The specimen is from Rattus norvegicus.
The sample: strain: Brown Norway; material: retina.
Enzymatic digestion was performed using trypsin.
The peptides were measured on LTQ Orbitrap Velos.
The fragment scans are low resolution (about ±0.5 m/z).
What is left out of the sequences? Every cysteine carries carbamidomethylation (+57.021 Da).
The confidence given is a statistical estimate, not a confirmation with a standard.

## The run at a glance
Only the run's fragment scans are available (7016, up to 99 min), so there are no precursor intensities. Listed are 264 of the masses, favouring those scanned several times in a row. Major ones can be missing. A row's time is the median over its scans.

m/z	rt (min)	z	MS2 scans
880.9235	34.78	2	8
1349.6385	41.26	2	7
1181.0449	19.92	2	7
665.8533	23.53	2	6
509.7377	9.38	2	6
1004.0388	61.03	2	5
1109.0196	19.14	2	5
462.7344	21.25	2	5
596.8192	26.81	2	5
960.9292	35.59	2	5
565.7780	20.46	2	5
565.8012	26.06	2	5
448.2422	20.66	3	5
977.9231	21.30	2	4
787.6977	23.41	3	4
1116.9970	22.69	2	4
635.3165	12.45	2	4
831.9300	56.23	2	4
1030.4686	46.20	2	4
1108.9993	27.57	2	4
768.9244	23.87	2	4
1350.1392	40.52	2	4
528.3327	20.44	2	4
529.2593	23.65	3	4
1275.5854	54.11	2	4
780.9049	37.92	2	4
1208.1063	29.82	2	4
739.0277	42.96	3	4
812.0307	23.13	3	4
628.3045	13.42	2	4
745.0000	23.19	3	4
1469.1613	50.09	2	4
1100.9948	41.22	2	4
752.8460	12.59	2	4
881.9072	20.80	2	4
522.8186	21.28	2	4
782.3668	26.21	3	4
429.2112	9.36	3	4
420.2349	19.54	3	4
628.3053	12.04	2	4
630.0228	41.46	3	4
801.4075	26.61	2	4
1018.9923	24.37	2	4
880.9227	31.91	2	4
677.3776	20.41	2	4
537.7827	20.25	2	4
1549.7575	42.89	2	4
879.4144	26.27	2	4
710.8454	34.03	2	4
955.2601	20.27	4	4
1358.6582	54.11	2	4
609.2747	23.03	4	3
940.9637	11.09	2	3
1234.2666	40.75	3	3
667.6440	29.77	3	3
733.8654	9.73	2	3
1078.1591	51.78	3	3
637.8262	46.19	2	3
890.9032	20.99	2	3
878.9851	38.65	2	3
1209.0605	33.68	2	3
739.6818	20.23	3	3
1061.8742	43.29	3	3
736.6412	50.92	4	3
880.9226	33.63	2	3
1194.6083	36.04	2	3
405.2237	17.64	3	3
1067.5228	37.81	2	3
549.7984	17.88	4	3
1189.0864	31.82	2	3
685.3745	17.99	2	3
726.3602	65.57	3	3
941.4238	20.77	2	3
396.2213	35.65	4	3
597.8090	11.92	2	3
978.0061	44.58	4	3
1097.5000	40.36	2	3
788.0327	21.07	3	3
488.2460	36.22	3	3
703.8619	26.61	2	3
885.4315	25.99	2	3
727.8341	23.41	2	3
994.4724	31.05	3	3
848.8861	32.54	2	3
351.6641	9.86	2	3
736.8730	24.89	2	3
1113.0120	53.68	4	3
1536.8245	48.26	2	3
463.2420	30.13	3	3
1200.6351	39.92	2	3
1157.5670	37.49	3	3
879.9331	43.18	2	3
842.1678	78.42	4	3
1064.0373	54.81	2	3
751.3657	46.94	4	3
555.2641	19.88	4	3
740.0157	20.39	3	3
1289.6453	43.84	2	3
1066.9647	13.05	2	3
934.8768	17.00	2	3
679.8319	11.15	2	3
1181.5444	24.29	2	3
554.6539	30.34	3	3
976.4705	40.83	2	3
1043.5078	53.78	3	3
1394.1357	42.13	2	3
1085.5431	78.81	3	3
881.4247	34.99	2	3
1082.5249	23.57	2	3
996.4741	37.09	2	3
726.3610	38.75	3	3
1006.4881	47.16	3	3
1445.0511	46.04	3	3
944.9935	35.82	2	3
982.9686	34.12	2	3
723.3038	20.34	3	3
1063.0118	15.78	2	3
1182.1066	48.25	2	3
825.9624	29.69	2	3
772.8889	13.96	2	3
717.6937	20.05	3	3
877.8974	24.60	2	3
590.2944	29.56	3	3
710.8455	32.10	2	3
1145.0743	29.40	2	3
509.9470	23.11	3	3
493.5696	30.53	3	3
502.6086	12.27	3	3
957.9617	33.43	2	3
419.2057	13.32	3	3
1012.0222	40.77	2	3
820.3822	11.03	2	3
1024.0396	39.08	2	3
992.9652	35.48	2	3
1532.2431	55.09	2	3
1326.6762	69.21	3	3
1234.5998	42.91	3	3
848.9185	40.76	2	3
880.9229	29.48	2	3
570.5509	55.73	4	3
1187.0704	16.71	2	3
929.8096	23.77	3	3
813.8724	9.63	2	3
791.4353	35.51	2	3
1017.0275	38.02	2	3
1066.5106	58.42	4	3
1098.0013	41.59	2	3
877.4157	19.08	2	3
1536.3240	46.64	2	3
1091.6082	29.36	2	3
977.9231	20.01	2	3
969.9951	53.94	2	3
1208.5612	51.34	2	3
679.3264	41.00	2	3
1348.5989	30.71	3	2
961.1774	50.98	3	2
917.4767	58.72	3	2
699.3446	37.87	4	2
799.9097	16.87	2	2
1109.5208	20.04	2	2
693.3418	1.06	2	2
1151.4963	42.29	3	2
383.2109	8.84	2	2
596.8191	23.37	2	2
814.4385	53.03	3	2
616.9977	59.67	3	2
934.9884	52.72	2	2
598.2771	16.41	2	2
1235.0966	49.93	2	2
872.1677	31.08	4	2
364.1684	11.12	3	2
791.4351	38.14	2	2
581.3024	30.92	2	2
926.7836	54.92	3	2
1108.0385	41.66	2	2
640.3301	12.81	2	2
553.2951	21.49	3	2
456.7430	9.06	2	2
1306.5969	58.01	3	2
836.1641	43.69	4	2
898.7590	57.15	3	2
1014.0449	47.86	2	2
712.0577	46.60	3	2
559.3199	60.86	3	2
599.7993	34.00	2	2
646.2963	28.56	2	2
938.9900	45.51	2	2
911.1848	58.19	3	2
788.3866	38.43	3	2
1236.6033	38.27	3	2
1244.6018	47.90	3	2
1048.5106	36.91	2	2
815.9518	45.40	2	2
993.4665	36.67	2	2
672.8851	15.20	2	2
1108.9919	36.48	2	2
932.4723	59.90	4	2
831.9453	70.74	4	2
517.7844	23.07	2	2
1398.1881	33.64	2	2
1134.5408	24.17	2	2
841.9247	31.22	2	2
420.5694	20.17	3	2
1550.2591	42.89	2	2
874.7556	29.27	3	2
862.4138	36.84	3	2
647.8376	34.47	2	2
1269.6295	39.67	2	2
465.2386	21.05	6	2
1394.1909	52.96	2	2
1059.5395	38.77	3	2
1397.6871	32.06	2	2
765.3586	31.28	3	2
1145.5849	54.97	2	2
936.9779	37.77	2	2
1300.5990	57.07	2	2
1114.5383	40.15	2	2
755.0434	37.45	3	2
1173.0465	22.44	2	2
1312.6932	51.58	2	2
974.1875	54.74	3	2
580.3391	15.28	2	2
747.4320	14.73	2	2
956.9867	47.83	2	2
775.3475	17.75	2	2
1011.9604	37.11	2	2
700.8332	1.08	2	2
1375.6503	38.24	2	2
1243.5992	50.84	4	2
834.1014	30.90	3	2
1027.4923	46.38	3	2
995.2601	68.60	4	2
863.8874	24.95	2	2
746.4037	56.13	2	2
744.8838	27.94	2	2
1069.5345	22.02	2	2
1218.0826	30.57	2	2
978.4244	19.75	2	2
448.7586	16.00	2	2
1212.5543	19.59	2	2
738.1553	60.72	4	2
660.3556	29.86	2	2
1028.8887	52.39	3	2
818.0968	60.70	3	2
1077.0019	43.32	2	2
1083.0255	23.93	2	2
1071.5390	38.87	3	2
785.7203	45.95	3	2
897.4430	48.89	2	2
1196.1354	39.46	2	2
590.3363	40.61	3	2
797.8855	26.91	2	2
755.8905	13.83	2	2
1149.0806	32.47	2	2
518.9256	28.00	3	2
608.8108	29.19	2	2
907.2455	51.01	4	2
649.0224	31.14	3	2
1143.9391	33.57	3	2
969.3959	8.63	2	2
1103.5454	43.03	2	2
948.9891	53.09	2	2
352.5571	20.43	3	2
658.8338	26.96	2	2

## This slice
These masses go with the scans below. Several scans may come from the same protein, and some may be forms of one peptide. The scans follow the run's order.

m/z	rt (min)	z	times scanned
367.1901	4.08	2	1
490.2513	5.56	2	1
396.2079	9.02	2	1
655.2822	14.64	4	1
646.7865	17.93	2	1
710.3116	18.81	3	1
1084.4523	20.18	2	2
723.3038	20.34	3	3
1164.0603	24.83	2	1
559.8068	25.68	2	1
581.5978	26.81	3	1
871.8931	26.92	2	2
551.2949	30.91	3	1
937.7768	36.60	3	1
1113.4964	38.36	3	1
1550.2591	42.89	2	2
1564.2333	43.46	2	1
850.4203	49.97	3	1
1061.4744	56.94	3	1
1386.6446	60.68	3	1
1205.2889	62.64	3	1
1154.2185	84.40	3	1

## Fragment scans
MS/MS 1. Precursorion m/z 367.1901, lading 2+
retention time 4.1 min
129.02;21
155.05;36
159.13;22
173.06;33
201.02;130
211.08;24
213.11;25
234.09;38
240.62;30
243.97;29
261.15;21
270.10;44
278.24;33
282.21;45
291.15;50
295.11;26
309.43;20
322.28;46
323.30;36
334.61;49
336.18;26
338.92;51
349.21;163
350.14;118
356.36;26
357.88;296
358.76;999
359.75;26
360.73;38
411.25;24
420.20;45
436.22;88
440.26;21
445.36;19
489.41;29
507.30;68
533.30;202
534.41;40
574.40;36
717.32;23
Proposed peptides: {"EAIEGSK": "probable"}
Ion assignments:
m/z 234.09: y2
m/z 291.15: y3
m/z 420.20: y4
m/z 533.30: y5
m/z 201.02: b2
m/z 173.06: a2
m/z 357.88: prec-H2O^2
m/z 534.41: y5+i

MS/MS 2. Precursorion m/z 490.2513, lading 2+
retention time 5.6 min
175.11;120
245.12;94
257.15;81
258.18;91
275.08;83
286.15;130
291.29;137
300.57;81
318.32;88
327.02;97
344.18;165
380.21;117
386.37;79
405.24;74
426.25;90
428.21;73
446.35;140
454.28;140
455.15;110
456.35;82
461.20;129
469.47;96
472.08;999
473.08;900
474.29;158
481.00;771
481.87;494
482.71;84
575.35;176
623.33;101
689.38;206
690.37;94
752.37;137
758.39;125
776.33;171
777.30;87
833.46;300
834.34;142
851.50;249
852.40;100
Proposed peptides: {"AREAFNSGK": "confident"}
Ion assignments:
m/z 291.29: y3
m/z 405.24: y4
m/z 623.33: y6
m/z 752.37: y7
m/z 428.21: b4
m/z 575.35: b5
m/z 689.38: b6
m/z 776.33: b7
m/z 833.46: b8
m/z 758.39: b7-H2O
m/z 481.00: prec-H2O^2
m/z 690.37: b6+i
m/z 777.30: b7+i
m/z 834.34: b8+i

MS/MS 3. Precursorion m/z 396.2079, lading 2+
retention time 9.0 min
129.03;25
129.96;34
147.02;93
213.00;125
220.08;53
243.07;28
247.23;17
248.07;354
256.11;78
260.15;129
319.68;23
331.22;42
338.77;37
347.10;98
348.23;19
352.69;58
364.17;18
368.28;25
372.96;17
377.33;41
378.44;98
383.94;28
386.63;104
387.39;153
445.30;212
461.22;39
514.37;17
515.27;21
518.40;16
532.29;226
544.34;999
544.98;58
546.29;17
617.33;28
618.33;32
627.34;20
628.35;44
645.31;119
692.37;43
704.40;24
Proposed peptides: {"SCVNAIK": "confident"}
Ion assignments:
m/z 147.02: y1
m/z 260.15: y2
m/z 331.22: y3
m/z 445.30: y4
m/z 544.34: y5
m/z 704.40: y6
m/z 352.69: y6^2
m/z 248.07: b2
m/z 347.10: b3
m/z 461.22: b4
m/z 532.29: b5
m/z 645.31: b6
m/z 129.03: y1-H2O
m/z 243.07: y2-NH3
m/z 515.27: b5-NH3
m/z 627.34: b6-H2O
m/z 628.35: b6-NH3
m/z 220.08: a2
m/z 617.33: a6
m/z 387.39: prec-H2O^2

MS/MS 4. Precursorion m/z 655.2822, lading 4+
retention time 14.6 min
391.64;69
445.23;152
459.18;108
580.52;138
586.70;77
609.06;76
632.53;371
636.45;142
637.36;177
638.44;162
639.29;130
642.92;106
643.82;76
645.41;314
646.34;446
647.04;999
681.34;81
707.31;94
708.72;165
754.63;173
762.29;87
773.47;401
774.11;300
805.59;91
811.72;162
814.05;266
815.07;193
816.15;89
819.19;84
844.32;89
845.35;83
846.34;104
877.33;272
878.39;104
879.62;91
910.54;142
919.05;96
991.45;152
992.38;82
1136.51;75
Proposed peptides: {"WNGHNDHMGSCRPVGMHGEHFR": "confident"}
Ion assignments:
m/z 459.18: y3
m/z 645.41: y5
m/z 391.64: y6^2
m/z 814.05: y14^2
m/z 586.70: y15^3
m/z 632.53: y16^3
m/z 708.72: y18^3
m/z 754.63: y19^3
m/z 773.47: y20^3
m/z 811.72: y21^3
m/z 609.06: b5
m/z 1136.51: b10
m/z 919.05: b16^2
m/z 707.31: b6-NH3
m/z 844.32: b7-NH3 or b15-H2O^2

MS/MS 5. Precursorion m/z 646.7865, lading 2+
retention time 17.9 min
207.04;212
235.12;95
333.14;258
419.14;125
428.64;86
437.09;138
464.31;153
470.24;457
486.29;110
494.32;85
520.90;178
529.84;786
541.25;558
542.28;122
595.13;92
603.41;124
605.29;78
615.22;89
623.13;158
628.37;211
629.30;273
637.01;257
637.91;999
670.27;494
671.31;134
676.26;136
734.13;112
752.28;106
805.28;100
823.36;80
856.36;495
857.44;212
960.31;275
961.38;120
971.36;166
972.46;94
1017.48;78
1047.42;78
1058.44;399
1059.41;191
Proposed peptides: {"SFSDWEAHSAR": "confident"}
Ion assignments:
m/z 333.14: y3
m/z 470.24: y4
m/z 541.25: y5
m/z 670.27: y6
m/z 856.36: y7
m/z 428.64: y7^2
m/z 971.36: y8
m/z 486.29: y8^2
m/z 1058.44: y9
m/z 529.84: y9^2
m/z 603.41: y10^2
m/z 235.12: b2
m/z 437.09: b4
m/z 623.13: b5
m/z 752.28: b6
m/z 823.36: b7
m/z 960.31: b8
m/z 1047.42: b9
m/z 419.14: b4-H2O
m/z 605.29: b5-H2O
m/z 734.13: b6-H2O
m/z 805.28: b7-H2O
m/z 207.04: a2
m/z 637.91: prec-H2O^2
m/z 542.28: y5+i
m/z 671.31: y6+i
m/z 857.44: y7+i
m/z 961.38: b8+i
m/z 972.46: y8+i
m/z 1059.41: y9+i

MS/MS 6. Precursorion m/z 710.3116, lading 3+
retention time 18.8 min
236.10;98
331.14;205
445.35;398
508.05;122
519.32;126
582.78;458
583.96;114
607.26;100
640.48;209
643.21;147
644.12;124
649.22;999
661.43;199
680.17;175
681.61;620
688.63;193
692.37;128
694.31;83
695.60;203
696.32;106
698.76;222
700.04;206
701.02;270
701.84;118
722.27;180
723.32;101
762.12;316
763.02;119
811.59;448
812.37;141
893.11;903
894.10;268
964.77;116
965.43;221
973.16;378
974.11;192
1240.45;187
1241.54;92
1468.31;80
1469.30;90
Proposed peptides: {"SPCYVDKDCDLDVACRR": "confident"}
Ion assignments:
m/z 331.14: y2
m/z 661.43: y5
m/z 445.35: y7^2
m/z 582.78: y9^2
m/z 640.48: y10^2
m/z 762.12: y12^2
m/z 811.59: y13^2
m/z 893.11: y14^2
m/z 973.16: y15^2
m/z 649.22: y15^3
m/z 681.61: y16^3
m/z 508.05: b4
m/z 607.26: b5
m/z 722.27: b6
m/z 965.43: b8
m/z 1240.45: b10
m/z 694.31: a6
m/z 723.32: b6+i
m/z 1241.54: b10+i

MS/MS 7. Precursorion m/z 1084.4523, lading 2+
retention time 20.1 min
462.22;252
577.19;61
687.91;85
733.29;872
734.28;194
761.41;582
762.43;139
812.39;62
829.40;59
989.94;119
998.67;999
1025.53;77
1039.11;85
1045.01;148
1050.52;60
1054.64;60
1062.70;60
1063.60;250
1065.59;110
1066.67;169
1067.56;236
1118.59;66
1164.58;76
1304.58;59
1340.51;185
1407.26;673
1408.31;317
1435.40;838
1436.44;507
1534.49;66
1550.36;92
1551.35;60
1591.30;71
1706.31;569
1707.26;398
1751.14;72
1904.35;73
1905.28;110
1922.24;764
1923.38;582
Proposed peptides: {"GDRCEDMSVNQDLADTDAR": "confident"}
Ion assignments:
m/z 462.22: y4
m/z 577.19: y5
m/z 761.41: y7
m/z 1304.58: y12
m/z 1435.40: y13
m/z 1550.36: y14
m/z 998.67: y17^2
m/z 733.29: b6
m/z 1407.26: b12
m/z 1591.30: b14
m/z 1706.31: b15
m/z 1904.35: b17-H2O
m/z 734.28: b6+i
m/z 762.43: y7+i
m/z 1408.31: b12+i
m/z 1436.44: y13+i
m/z 1551.35: y14+i
m/z 1707.26: b15+i

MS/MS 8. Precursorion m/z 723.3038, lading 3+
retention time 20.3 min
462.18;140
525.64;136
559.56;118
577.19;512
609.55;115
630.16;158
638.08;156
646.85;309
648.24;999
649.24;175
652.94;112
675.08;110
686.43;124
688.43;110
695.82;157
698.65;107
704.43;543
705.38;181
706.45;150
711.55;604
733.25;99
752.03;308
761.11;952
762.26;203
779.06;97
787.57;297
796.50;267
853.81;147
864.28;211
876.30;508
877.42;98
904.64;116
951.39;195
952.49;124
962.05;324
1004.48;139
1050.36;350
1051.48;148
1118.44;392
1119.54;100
Same neutral mass as scan 7, in a different charge state and at about the same time. Shared peaks include that scan's b6, y4 and y5.
Proposed peptides: {"GDRCEDMSVNQDLADTDAR": "confident"}
Ion assignments:
m/z 462.18: y4
m/z 577.19: y5
m/z 648.24: y6
m/z 876.30: y8
m/z 1004.48: y9
m/z 1118.44: y10
m/z 559.56: y10^2
m/z 609.55: y11^2
m/z 652.94: y12^2
m/z 733.25: b6
m/z 864.28: b7
m/z 951.39: b8
m/z 1050.36: b9
m/z 525.64: b9^2
m/z 646.85: b11^2
m/z 761.11: b13^2
m/z 796.50: b14^2
m/z 853.81: b15^2
m/z 904.64: b16^2
m/z 962.05: b17^2
m/z 704.43: b12^2 or y18^3
m/z 649.24: y6+i
m/z 877.42: y8+i
m/z 952.49: b8+i
m/z 1051.48: b9+i
m/z 1119.54: y10+i

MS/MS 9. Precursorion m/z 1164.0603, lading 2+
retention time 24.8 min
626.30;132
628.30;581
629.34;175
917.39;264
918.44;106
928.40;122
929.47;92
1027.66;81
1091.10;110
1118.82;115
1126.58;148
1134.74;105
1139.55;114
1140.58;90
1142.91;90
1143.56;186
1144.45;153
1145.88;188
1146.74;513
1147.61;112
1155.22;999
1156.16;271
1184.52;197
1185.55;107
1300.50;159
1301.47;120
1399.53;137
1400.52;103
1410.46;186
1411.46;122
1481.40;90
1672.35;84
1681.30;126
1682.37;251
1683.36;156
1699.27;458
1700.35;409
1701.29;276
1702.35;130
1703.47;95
Proposed peptides: {"RPVSGEYGPAAVPECEPGLGER": "possible"}
Ion assignments:
m/z 628.30: y6
m/z 917.39: y8
m/z 1143.56: y10
m/z 626.30: b6
m/z 1184.52: b12
m/z 1155.22: prec-H2O^2
m/z 629.34: y6+i
m/z 918.44: y8+i
m/z 1144.45: y10+i
m/z 1185.55: b12+i

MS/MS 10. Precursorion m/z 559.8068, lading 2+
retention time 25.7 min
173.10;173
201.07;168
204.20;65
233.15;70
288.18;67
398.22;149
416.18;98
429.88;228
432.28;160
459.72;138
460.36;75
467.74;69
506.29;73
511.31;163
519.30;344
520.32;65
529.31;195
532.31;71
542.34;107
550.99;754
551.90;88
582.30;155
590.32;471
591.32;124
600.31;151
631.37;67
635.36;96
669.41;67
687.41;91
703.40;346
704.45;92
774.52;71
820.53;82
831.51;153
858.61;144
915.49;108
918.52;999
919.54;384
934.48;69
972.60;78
Proposed peptides: {"SISGALASDLGK": "confident"}
Ion assignments:
m/z 204.20: y2
m/z 432.28: y4
m/z 519.30: y5
m/z 590.32: y6
m/z 703.40: y7
m/z 774.52: y8
m/z 831.51: y9
m/z 918.52: y10
m/z 459.72: y10^2
m/z 201.07: b2
m/z 288.18: b3
m/z 416.18: b5
m/z 529.31: b6
m/z 600.31: b7
m/z 687.41: b8
m/z 915.49: b10
m/z 972.60: b11
m/z 398.22: b5-H2O
m/z 511.31: b6-H2O
m/z 582.30: b7-H2O
m/z 669.41: b8-H2O
m/z 173.10: a2
m/z 550.99: prec-H2O^2
m/z 520.32: y5+i
m/z 591.32: y6+i
m/z 704.45: y7+i
m/z 919.54: y10+i

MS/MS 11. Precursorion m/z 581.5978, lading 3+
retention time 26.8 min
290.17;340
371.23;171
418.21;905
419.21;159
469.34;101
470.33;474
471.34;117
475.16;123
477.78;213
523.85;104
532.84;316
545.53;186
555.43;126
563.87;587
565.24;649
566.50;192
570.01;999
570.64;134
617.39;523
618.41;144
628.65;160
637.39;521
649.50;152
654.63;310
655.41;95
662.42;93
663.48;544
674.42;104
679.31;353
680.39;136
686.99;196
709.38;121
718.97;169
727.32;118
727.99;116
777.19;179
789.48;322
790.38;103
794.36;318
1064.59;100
Proposed peptides: {"KLEVFGDCDNFQDR": "confident"}
Ion assignments:
m/z 290.17: y2
m/z 418.21: y3
m/z 565.24: y4
m/z 679.31: y5
m/z 794.36: y6
m/z 477.78: y7^2
m/z 563.87: y9^2
m/z 637.39: y10^2
m/z 686.99: y11^2
m/z 371.23: b3
m/z 470.33: b4
m/z 617.39: b5
m/z 674.42: b6
m/z 789.48: b7
m/z 475.16: b8^2
m/z 1064.59: b9
m/z 532.84: b9^2
m/z 663.48: b11^2
m/z 727.32: b12^2
m/z 523.85: b9-H2O^2
m/z 419.21: y3+i
m/z 471.34: b4+i
m/z 618.41: b5+i
m/z 680.39: y5+i
m/z 790.38: b7+i

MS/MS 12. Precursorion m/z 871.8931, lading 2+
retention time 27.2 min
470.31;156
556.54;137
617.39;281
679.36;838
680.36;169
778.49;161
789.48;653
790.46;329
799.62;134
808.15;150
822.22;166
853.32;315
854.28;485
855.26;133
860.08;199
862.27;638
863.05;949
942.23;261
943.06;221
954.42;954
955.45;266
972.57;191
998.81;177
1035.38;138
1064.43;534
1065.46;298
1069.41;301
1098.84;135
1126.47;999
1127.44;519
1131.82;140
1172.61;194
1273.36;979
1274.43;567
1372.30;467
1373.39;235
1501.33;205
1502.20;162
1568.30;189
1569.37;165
Same neutral mass as scan 11, in a different charge state and at about the same time. Shared peaks include scan 11's b4, b5, b7, b9 and y5.
Proposed peptides: {"KLEVFGDCDNFQDR": "confident"}
Ion assignments:
m/z 679.36: y5
m/z 954.42: y7
m/z 1069.41: y8
m/z 1126.47: y9
m/z 1273.36: y10
m/z 808.15: y13^2
m/z 470.31: b4
m/z 617.39: b5
m/z 789.48: b7
m/z 1064.43: b9
m/z 863.05: prec-H2O^2
m/z 680.36: y5+i
m/z 790.46: b7+i
m/z 955.45: y7+i
m/z 1065.46: b9+i
m/z 1127.44: y9+i
m/z 1274.43: y10+i

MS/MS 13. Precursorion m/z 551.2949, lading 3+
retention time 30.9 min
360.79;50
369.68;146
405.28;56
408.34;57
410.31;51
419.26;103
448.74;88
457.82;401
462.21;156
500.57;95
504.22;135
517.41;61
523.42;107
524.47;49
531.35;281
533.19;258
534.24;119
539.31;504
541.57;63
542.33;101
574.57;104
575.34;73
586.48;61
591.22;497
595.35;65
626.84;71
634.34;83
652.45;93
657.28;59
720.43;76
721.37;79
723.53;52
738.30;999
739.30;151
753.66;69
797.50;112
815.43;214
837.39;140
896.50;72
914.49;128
Proposed peptides: {"EKPLALYVFSNNEK": "confident"}
Ion assignments:
m/z 504.22: y4
m/z 591.22: y5
m/z 738.30: y6
m/z 369.68: y6^2
m/z 837.39: y7
m/z 419.26: y7^2
m/z 500.57: y8^2
m/z 539.31: b5
m/z 652.45: b6
m/z 815.43: b7
m/z 408.34: b7^2
m/z 914.49: b8
m/z 457.82: b8^2
m/z 531.35: b9^2
m/z 721.37: y6-NH3
m/z 410.31: y7-H2O^2
m/z 634.34: b6-H2O
m/z 896.50: b8-H2O
m/z 448.74: b8-H2O^2
m/z 739.30: y6+i

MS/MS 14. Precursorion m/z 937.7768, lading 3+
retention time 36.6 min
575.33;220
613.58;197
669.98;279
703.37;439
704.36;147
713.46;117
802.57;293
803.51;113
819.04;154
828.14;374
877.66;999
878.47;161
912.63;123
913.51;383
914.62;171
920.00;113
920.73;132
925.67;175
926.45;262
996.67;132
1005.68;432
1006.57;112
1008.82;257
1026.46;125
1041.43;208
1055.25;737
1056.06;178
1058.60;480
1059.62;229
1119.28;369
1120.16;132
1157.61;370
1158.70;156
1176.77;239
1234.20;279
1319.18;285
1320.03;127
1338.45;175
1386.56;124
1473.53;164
Proposed peptides: {"HCAYEHDIQALSTQVQQVQDDGLR": "confident"}
Ion assignments:
m/z 575.33: y5
m/z 703.37: y6
m/z 802.57: y7
m/z 1058.60: y9
m/z 1157.61: y10
m/z 1386.56: y12
m/z 913.51: b7
m/z 1026.46: b8
m/z 613.58: b10^2
m/z 669.98: b11^2
m/z 713.46: b12^2
m/z 828.14: b14^2
m/z 877.66: b15^2
m/z 1005.68: b17^2
m/z 1055.25: b18^2
m/z 1119.28: b19^2
m/z 1176.77: b20^2
m/z 1234.20: b21^2
m/z 1319.18: b23^2
m/z 1041.43: y9-NH3
m/z 819.04: b14-H2O^2
m/z 996.67: b17-H2O^2
m/z 704.36: y6+i
m/z 803.51: y7+i
m/z 914.62: b7+i
m/z 1059.62: y9+i
m/z 1158.70: y10+i

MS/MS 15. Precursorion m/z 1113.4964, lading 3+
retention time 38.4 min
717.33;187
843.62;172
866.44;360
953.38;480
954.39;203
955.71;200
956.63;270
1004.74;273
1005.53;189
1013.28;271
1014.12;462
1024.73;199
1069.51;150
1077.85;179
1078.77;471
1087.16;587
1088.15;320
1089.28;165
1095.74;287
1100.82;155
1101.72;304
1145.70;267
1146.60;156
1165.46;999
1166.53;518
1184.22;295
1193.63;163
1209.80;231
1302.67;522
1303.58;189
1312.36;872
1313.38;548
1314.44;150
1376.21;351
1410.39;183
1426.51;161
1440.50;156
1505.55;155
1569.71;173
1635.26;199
Proposed peptides: {"QAEEEFWQNQHPQPYIFPDSPGGTSYER as its M+1 isotope": "likely", "Q(deam)AEEEFWQNQHPQPYIFPDSPGGTSYER": "unlikely"}
Ion assignments, taking the likeliest candidate:
m/z 866.44: y8
m/z 953.38: y9
m/z 1165.46: y11
m/z 1312.36: y12
m/z 843.62: y15^2
m/z 955.71: y17^2
m/z 1024.73: y18^2
m/z 1145.70: y20^2
m/z 1209.80: y21^2
m/z 1302.67: y22^2
m/z 1376.21: y23^2
m/z 1440.50: y24^2
m/z 1505.55: y25^2
m/z 1569.71: y26^2
m/z 1013.28: b16^2
m/z 1087.16: b17^2
m/z 717.33: b6-NH3
m/z 1410.39: b11-NH3
m/z 1077.85: b17-H2O^2
m/z 1184.22: b19-H2O^2
m/z 954.39: y9+i
m/z 1166.53: y11+i
m/z 1313.38: y12+i

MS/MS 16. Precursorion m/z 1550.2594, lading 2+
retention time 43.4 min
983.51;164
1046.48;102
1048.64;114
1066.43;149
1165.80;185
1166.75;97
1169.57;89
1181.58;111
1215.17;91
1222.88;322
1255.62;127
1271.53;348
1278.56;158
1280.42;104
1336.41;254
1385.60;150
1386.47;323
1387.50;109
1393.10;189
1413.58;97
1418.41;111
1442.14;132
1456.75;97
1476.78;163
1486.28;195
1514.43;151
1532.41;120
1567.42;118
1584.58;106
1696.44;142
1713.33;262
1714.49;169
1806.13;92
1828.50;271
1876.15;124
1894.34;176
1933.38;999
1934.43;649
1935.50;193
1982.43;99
Proposed peptides: none found

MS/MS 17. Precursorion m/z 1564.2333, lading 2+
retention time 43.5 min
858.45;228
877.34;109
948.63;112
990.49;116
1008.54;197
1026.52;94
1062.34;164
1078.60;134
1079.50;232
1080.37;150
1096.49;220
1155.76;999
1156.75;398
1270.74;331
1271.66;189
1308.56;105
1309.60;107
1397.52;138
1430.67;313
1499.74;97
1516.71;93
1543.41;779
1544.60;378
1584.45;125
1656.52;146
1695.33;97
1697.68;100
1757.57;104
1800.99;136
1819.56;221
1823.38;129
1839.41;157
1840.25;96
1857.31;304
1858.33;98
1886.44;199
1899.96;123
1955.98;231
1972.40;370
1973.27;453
Proposed peptides: {"FMNSGQTCVAPDYILCDPSIQNQIVEK": "probable"}
Ion assignments:
m/z 858.45: y7
m/z 1155.76: y10
m/z 1270.74: y11
m/z 1430.67: y12
m/z 1543.41: y13
m/z 1096.49: b10
m/z 1308.56: b12
m/z 1584.45: b14
m/z 1697.68: b15
m/z 1008.54: b9-NH3
m/z 1078.60: b10-H2O
m/z 1079.50: b10-NH3
m/z 1080.37: b10-NH3+i
m/z 1156.75: y10+i
m/z 1271.66: y11+i
m/z 1309.60: b12+i
m/z 1544.60: y13+i

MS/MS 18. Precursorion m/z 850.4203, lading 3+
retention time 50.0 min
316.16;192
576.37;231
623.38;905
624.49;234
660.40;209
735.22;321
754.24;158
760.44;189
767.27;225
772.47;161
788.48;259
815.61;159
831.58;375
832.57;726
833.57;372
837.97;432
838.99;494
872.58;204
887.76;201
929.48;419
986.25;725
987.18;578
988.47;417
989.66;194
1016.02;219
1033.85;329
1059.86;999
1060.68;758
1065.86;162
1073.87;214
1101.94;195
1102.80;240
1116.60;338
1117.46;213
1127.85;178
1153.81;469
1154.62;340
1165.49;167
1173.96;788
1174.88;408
Proposed peptides: {"CNAHYNLQN(deam)AFNLAEKELGLTK": "possible", "CNAHYNLQ(deam)NAFNLAEKELGLTK": "unlikely", "CNAHYNLQNAFN(deam)LAEKELGLTK": "unlikely"}
Ion assignments, taking the likeliest candidate:
m/z 660.40: y6
m/z 788.48: y7
m/z 988.47: y9
m/z 838.99: y15^2
m/z 1033.85: y18^2
m/z 1102.80: y19^2
m/z 760.44: b6
m/z 1116.60: b9
m/z 772.47: b13-H2O^2
m/z 872.58: b15-H2O^2
m/z 989.66: y9+i
m/z 1117.46: b9+i

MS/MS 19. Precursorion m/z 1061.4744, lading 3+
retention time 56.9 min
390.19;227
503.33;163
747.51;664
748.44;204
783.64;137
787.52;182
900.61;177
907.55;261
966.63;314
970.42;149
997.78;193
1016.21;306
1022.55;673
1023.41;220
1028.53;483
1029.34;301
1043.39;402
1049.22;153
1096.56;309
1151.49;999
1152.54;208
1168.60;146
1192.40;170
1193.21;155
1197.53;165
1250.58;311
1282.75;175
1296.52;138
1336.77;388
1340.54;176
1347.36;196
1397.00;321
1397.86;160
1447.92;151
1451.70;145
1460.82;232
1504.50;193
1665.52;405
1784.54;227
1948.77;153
Proposed peptides: {"IDIFEGCNFTGQCLEFVEDCPFLQSR as its M+1 isotope": "confident"}
Ion assignments:
m/z 390.19: y3
m/z 503.33: y4
m/z 747.51: y6
m/z 907.55: y7
m/z 1022.55: y8
m/z 1151.49: y9
m/z 1250.58: y10
m/z 900.61: y14^2
m/z 1043.39: y17^2
m/z 1282.75: y21^2
m/z 1347.36: y22^2
m/z 1096.56: b9
m/z 1197.53: b10
m/z 966.63: b16^2
m/z 1016.21: b17^2
m/z 1340.54: b22^2
m/z 1397.00: b23^2
m/z 1460.82: b24^2
m/z 1504.50: b25^2
m/z 1451.70: b24-H2O^2
m/z 748.44: y6+i
m/z 1023.41: y8+i
m/z 1152.54: y9+i

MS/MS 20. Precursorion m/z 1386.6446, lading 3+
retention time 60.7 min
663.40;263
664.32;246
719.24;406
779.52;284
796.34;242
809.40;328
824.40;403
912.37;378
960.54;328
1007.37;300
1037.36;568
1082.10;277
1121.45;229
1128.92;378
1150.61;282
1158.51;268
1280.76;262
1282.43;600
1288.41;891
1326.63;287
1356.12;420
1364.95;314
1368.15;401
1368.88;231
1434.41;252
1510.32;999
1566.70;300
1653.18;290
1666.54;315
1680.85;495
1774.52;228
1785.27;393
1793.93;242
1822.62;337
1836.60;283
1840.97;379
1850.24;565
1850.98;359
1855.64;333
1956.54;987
Proposed peptides: {"IPDPSTWN(deam)LNPDASYVYFCANETVHGVEFDFIPDVK": "possible", "IPDPSTWNLNPDASYVYFCANETVHGVEFDFIPDVK as its M+1 isotope": "unlikely"}
Ion assignments, taking the likeliest candidate:
m/z 796.34: y20^3
m/z 1368.88: y23^2
m/z 1510.32: y26^2
m/z 1007.37: y26^3
m/z 1774.52: y30^2
m/z 912.37: b8
m/z 1850.98: b32^2
m/z 779.52: b7-H2O
m/z 1785.27: b31-H2O^2

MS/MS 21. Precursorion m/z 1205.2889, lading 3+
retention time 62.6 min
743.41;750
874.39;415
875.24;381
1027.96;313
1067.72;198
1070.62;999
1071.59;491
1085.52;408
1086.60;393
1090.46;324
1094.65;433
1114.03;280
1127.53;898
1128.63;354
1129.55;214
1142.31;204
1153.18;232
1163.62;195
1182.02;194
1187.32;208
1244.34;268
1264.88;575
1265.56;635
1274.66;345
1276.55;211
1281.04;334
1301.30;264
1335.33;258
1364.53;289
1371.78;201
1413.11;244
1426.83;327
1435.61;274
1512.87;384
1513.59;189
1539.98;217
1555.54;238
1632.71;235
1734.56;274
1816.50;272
Proposed peptides: {"YIAPTILVDVDPQSPVMQEEIFGPVMPIVCVR as its M+1 isotope": "probable"}
Ion assignments:
m/z 743.41: y6
m/z 874.39: y7
m/z 1070.62: y9
m/z 1127.53: y10
m/z 1274.66: y11
m/z 1094.65: y19^2
m/z 1264.88: y22^2
m/z 1371.78: y24^2
m/z 1085.52: b10
m/z 1512.87: b14
m/z 1114.03: b20^2
m/z 1435.61: b26^2
m/z 1067.72: b10-H2O
m/z 1426.83: b26-H2O^2
m/z 1071.59: y9+i
m/z 1128.63: y10+i

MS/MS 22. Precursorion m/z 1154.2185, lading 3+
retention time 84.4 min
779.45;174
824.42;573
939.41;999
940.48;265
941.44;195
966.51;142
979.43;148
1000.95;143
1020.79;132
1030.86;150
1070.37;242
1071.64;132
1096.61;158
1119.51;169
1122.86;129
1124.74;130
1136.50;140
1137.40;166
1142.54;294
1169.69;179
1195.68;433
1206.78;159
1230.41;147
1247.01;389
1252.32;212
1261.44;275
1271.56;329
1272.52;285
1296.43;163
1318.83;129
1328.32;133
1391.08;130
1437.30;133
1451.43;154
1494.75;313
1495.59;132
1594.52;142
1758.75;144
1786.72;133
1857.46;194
Proposed peptides: {"QCDEFVAEYEPLLLEILVEVMDPSFVCSK as its M+1 isotope": "probable"}
Ion assignments:
m/z 824.42: y7
m/z 939.41: y8
m/z 1070.37: y9
m/z 1169.69: y10
m/z 1391.08: y24^2
m/z 779.45: b6
m/z 979.43: b8
m/z 1142.54: b9
m/z 1271.56: b10
m/z 1195.68: b20^2
m/z 1261.44: b21^2
m/z 1318.83: b22^2
m/z 966.51: b16-H2O^2
m/z 1137.40: b19-H2O^2
m/z 1252.32: b21-H2O^2
m/z 940.48: y8+i
m/z 1272.52: b10+i

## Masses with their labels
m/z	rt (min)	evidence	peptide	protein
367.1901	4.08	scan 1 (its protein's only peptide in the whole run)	EAIEGSK	Lama2 (rests on one peptide)
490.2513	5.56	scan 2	AREAFNSGK	Aldh3a1
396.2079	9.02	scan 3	SCVNAIK	Crygn
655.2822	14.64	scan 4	WNGHNDHMGSCRPVGMHGEHFR	Crygn
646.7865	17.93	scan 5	SFSDWEAHSAR	Crygn
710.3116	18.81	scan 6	SPCYVDKDCDLDVACRR	Aldh3a1
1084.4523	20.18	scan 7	GDRCEDMSVNQDLADTDAR	Anxa1
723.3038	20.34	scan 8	GDRCEDMSVNQDLADTDAR	Anxa1
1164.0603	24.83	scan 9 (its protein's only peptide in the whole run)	RPVSGEYGPAAVPECEPGLGER (uncertain)	Fam169a, if the peptide is right (rests on one peptide)
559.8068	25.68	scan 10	SISGALASDLGK	Aldh3a1
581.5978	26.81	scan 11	KLEVFGDCDNFQDR	Crygn
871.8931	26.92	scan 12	KLEVFGDCDNFQDR	Crygn
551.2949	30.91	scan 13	EKPLALYVFSNNEK	Aldh3a1
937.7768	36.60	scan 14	HCAYEHDIQALSTQVQQVQDDGLR	Sptbn2
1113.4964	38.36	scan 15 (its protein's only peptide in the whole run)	QAEEEFWQNQHPQPYIFPDSPGGTSYER as its M+1 isotope (modification uncertain)	Ndufb9 (rests on one peptide)
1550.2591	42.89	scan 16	no label	-
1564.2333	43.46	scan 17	FMNSGQTCVAPDYILCDPSIQNQIVEK	Aldh3a1
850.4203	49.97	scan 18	CNAHYNLQN(deam)AFNLAEKELGLTK (site uncertain)	Sptbn2
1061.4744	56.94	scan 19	IDIFEGCNFTGQCLEFVEDCPFLQSR as its M+1 isotope	Crygn
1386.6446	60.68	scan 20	IPDPSTWN(deam)LNPDASYVYFCANETVHGVEFDFIPDVK (only a guess)	Psat1, if the peptide is right
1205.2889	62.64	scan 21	YIAPTILVDVDPQSPVMQEEIFGPVMPIVCVR as its M+1 isotope	Aldh3a1
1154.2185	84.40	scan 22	QCDEFVAEYEPLLLEILVEVMDPSFVCSK as its M+1 isotope	Psap

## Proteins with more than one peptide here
- Scans 2, 6, 10, 13, 17 and 21: 6 peptides of Aldehyde dehydrogenase, dimeric NADP-preferring (Aldh3a1, P11883). These scans cover residues 11-19, 43-54, 215-231, 237-263, 315-346 and 359-372 of its 453 residues.
- Scans 3, 4, 5, 11, 12 and 19: 5 peptides of Gamma-crystallin N (Crygn, D3ZEG1). These scans cover residues 20-33, 75-122, 127-133 and 162-172 of its 183 residues.
- Scans 14 and 18: 2 peptides of Spectrin beta chain, non-erythrocytic 2 (Sptbn2, Q9QWN8). These scans cover residues 231-252 and 1842-1865 of its 2388 residues.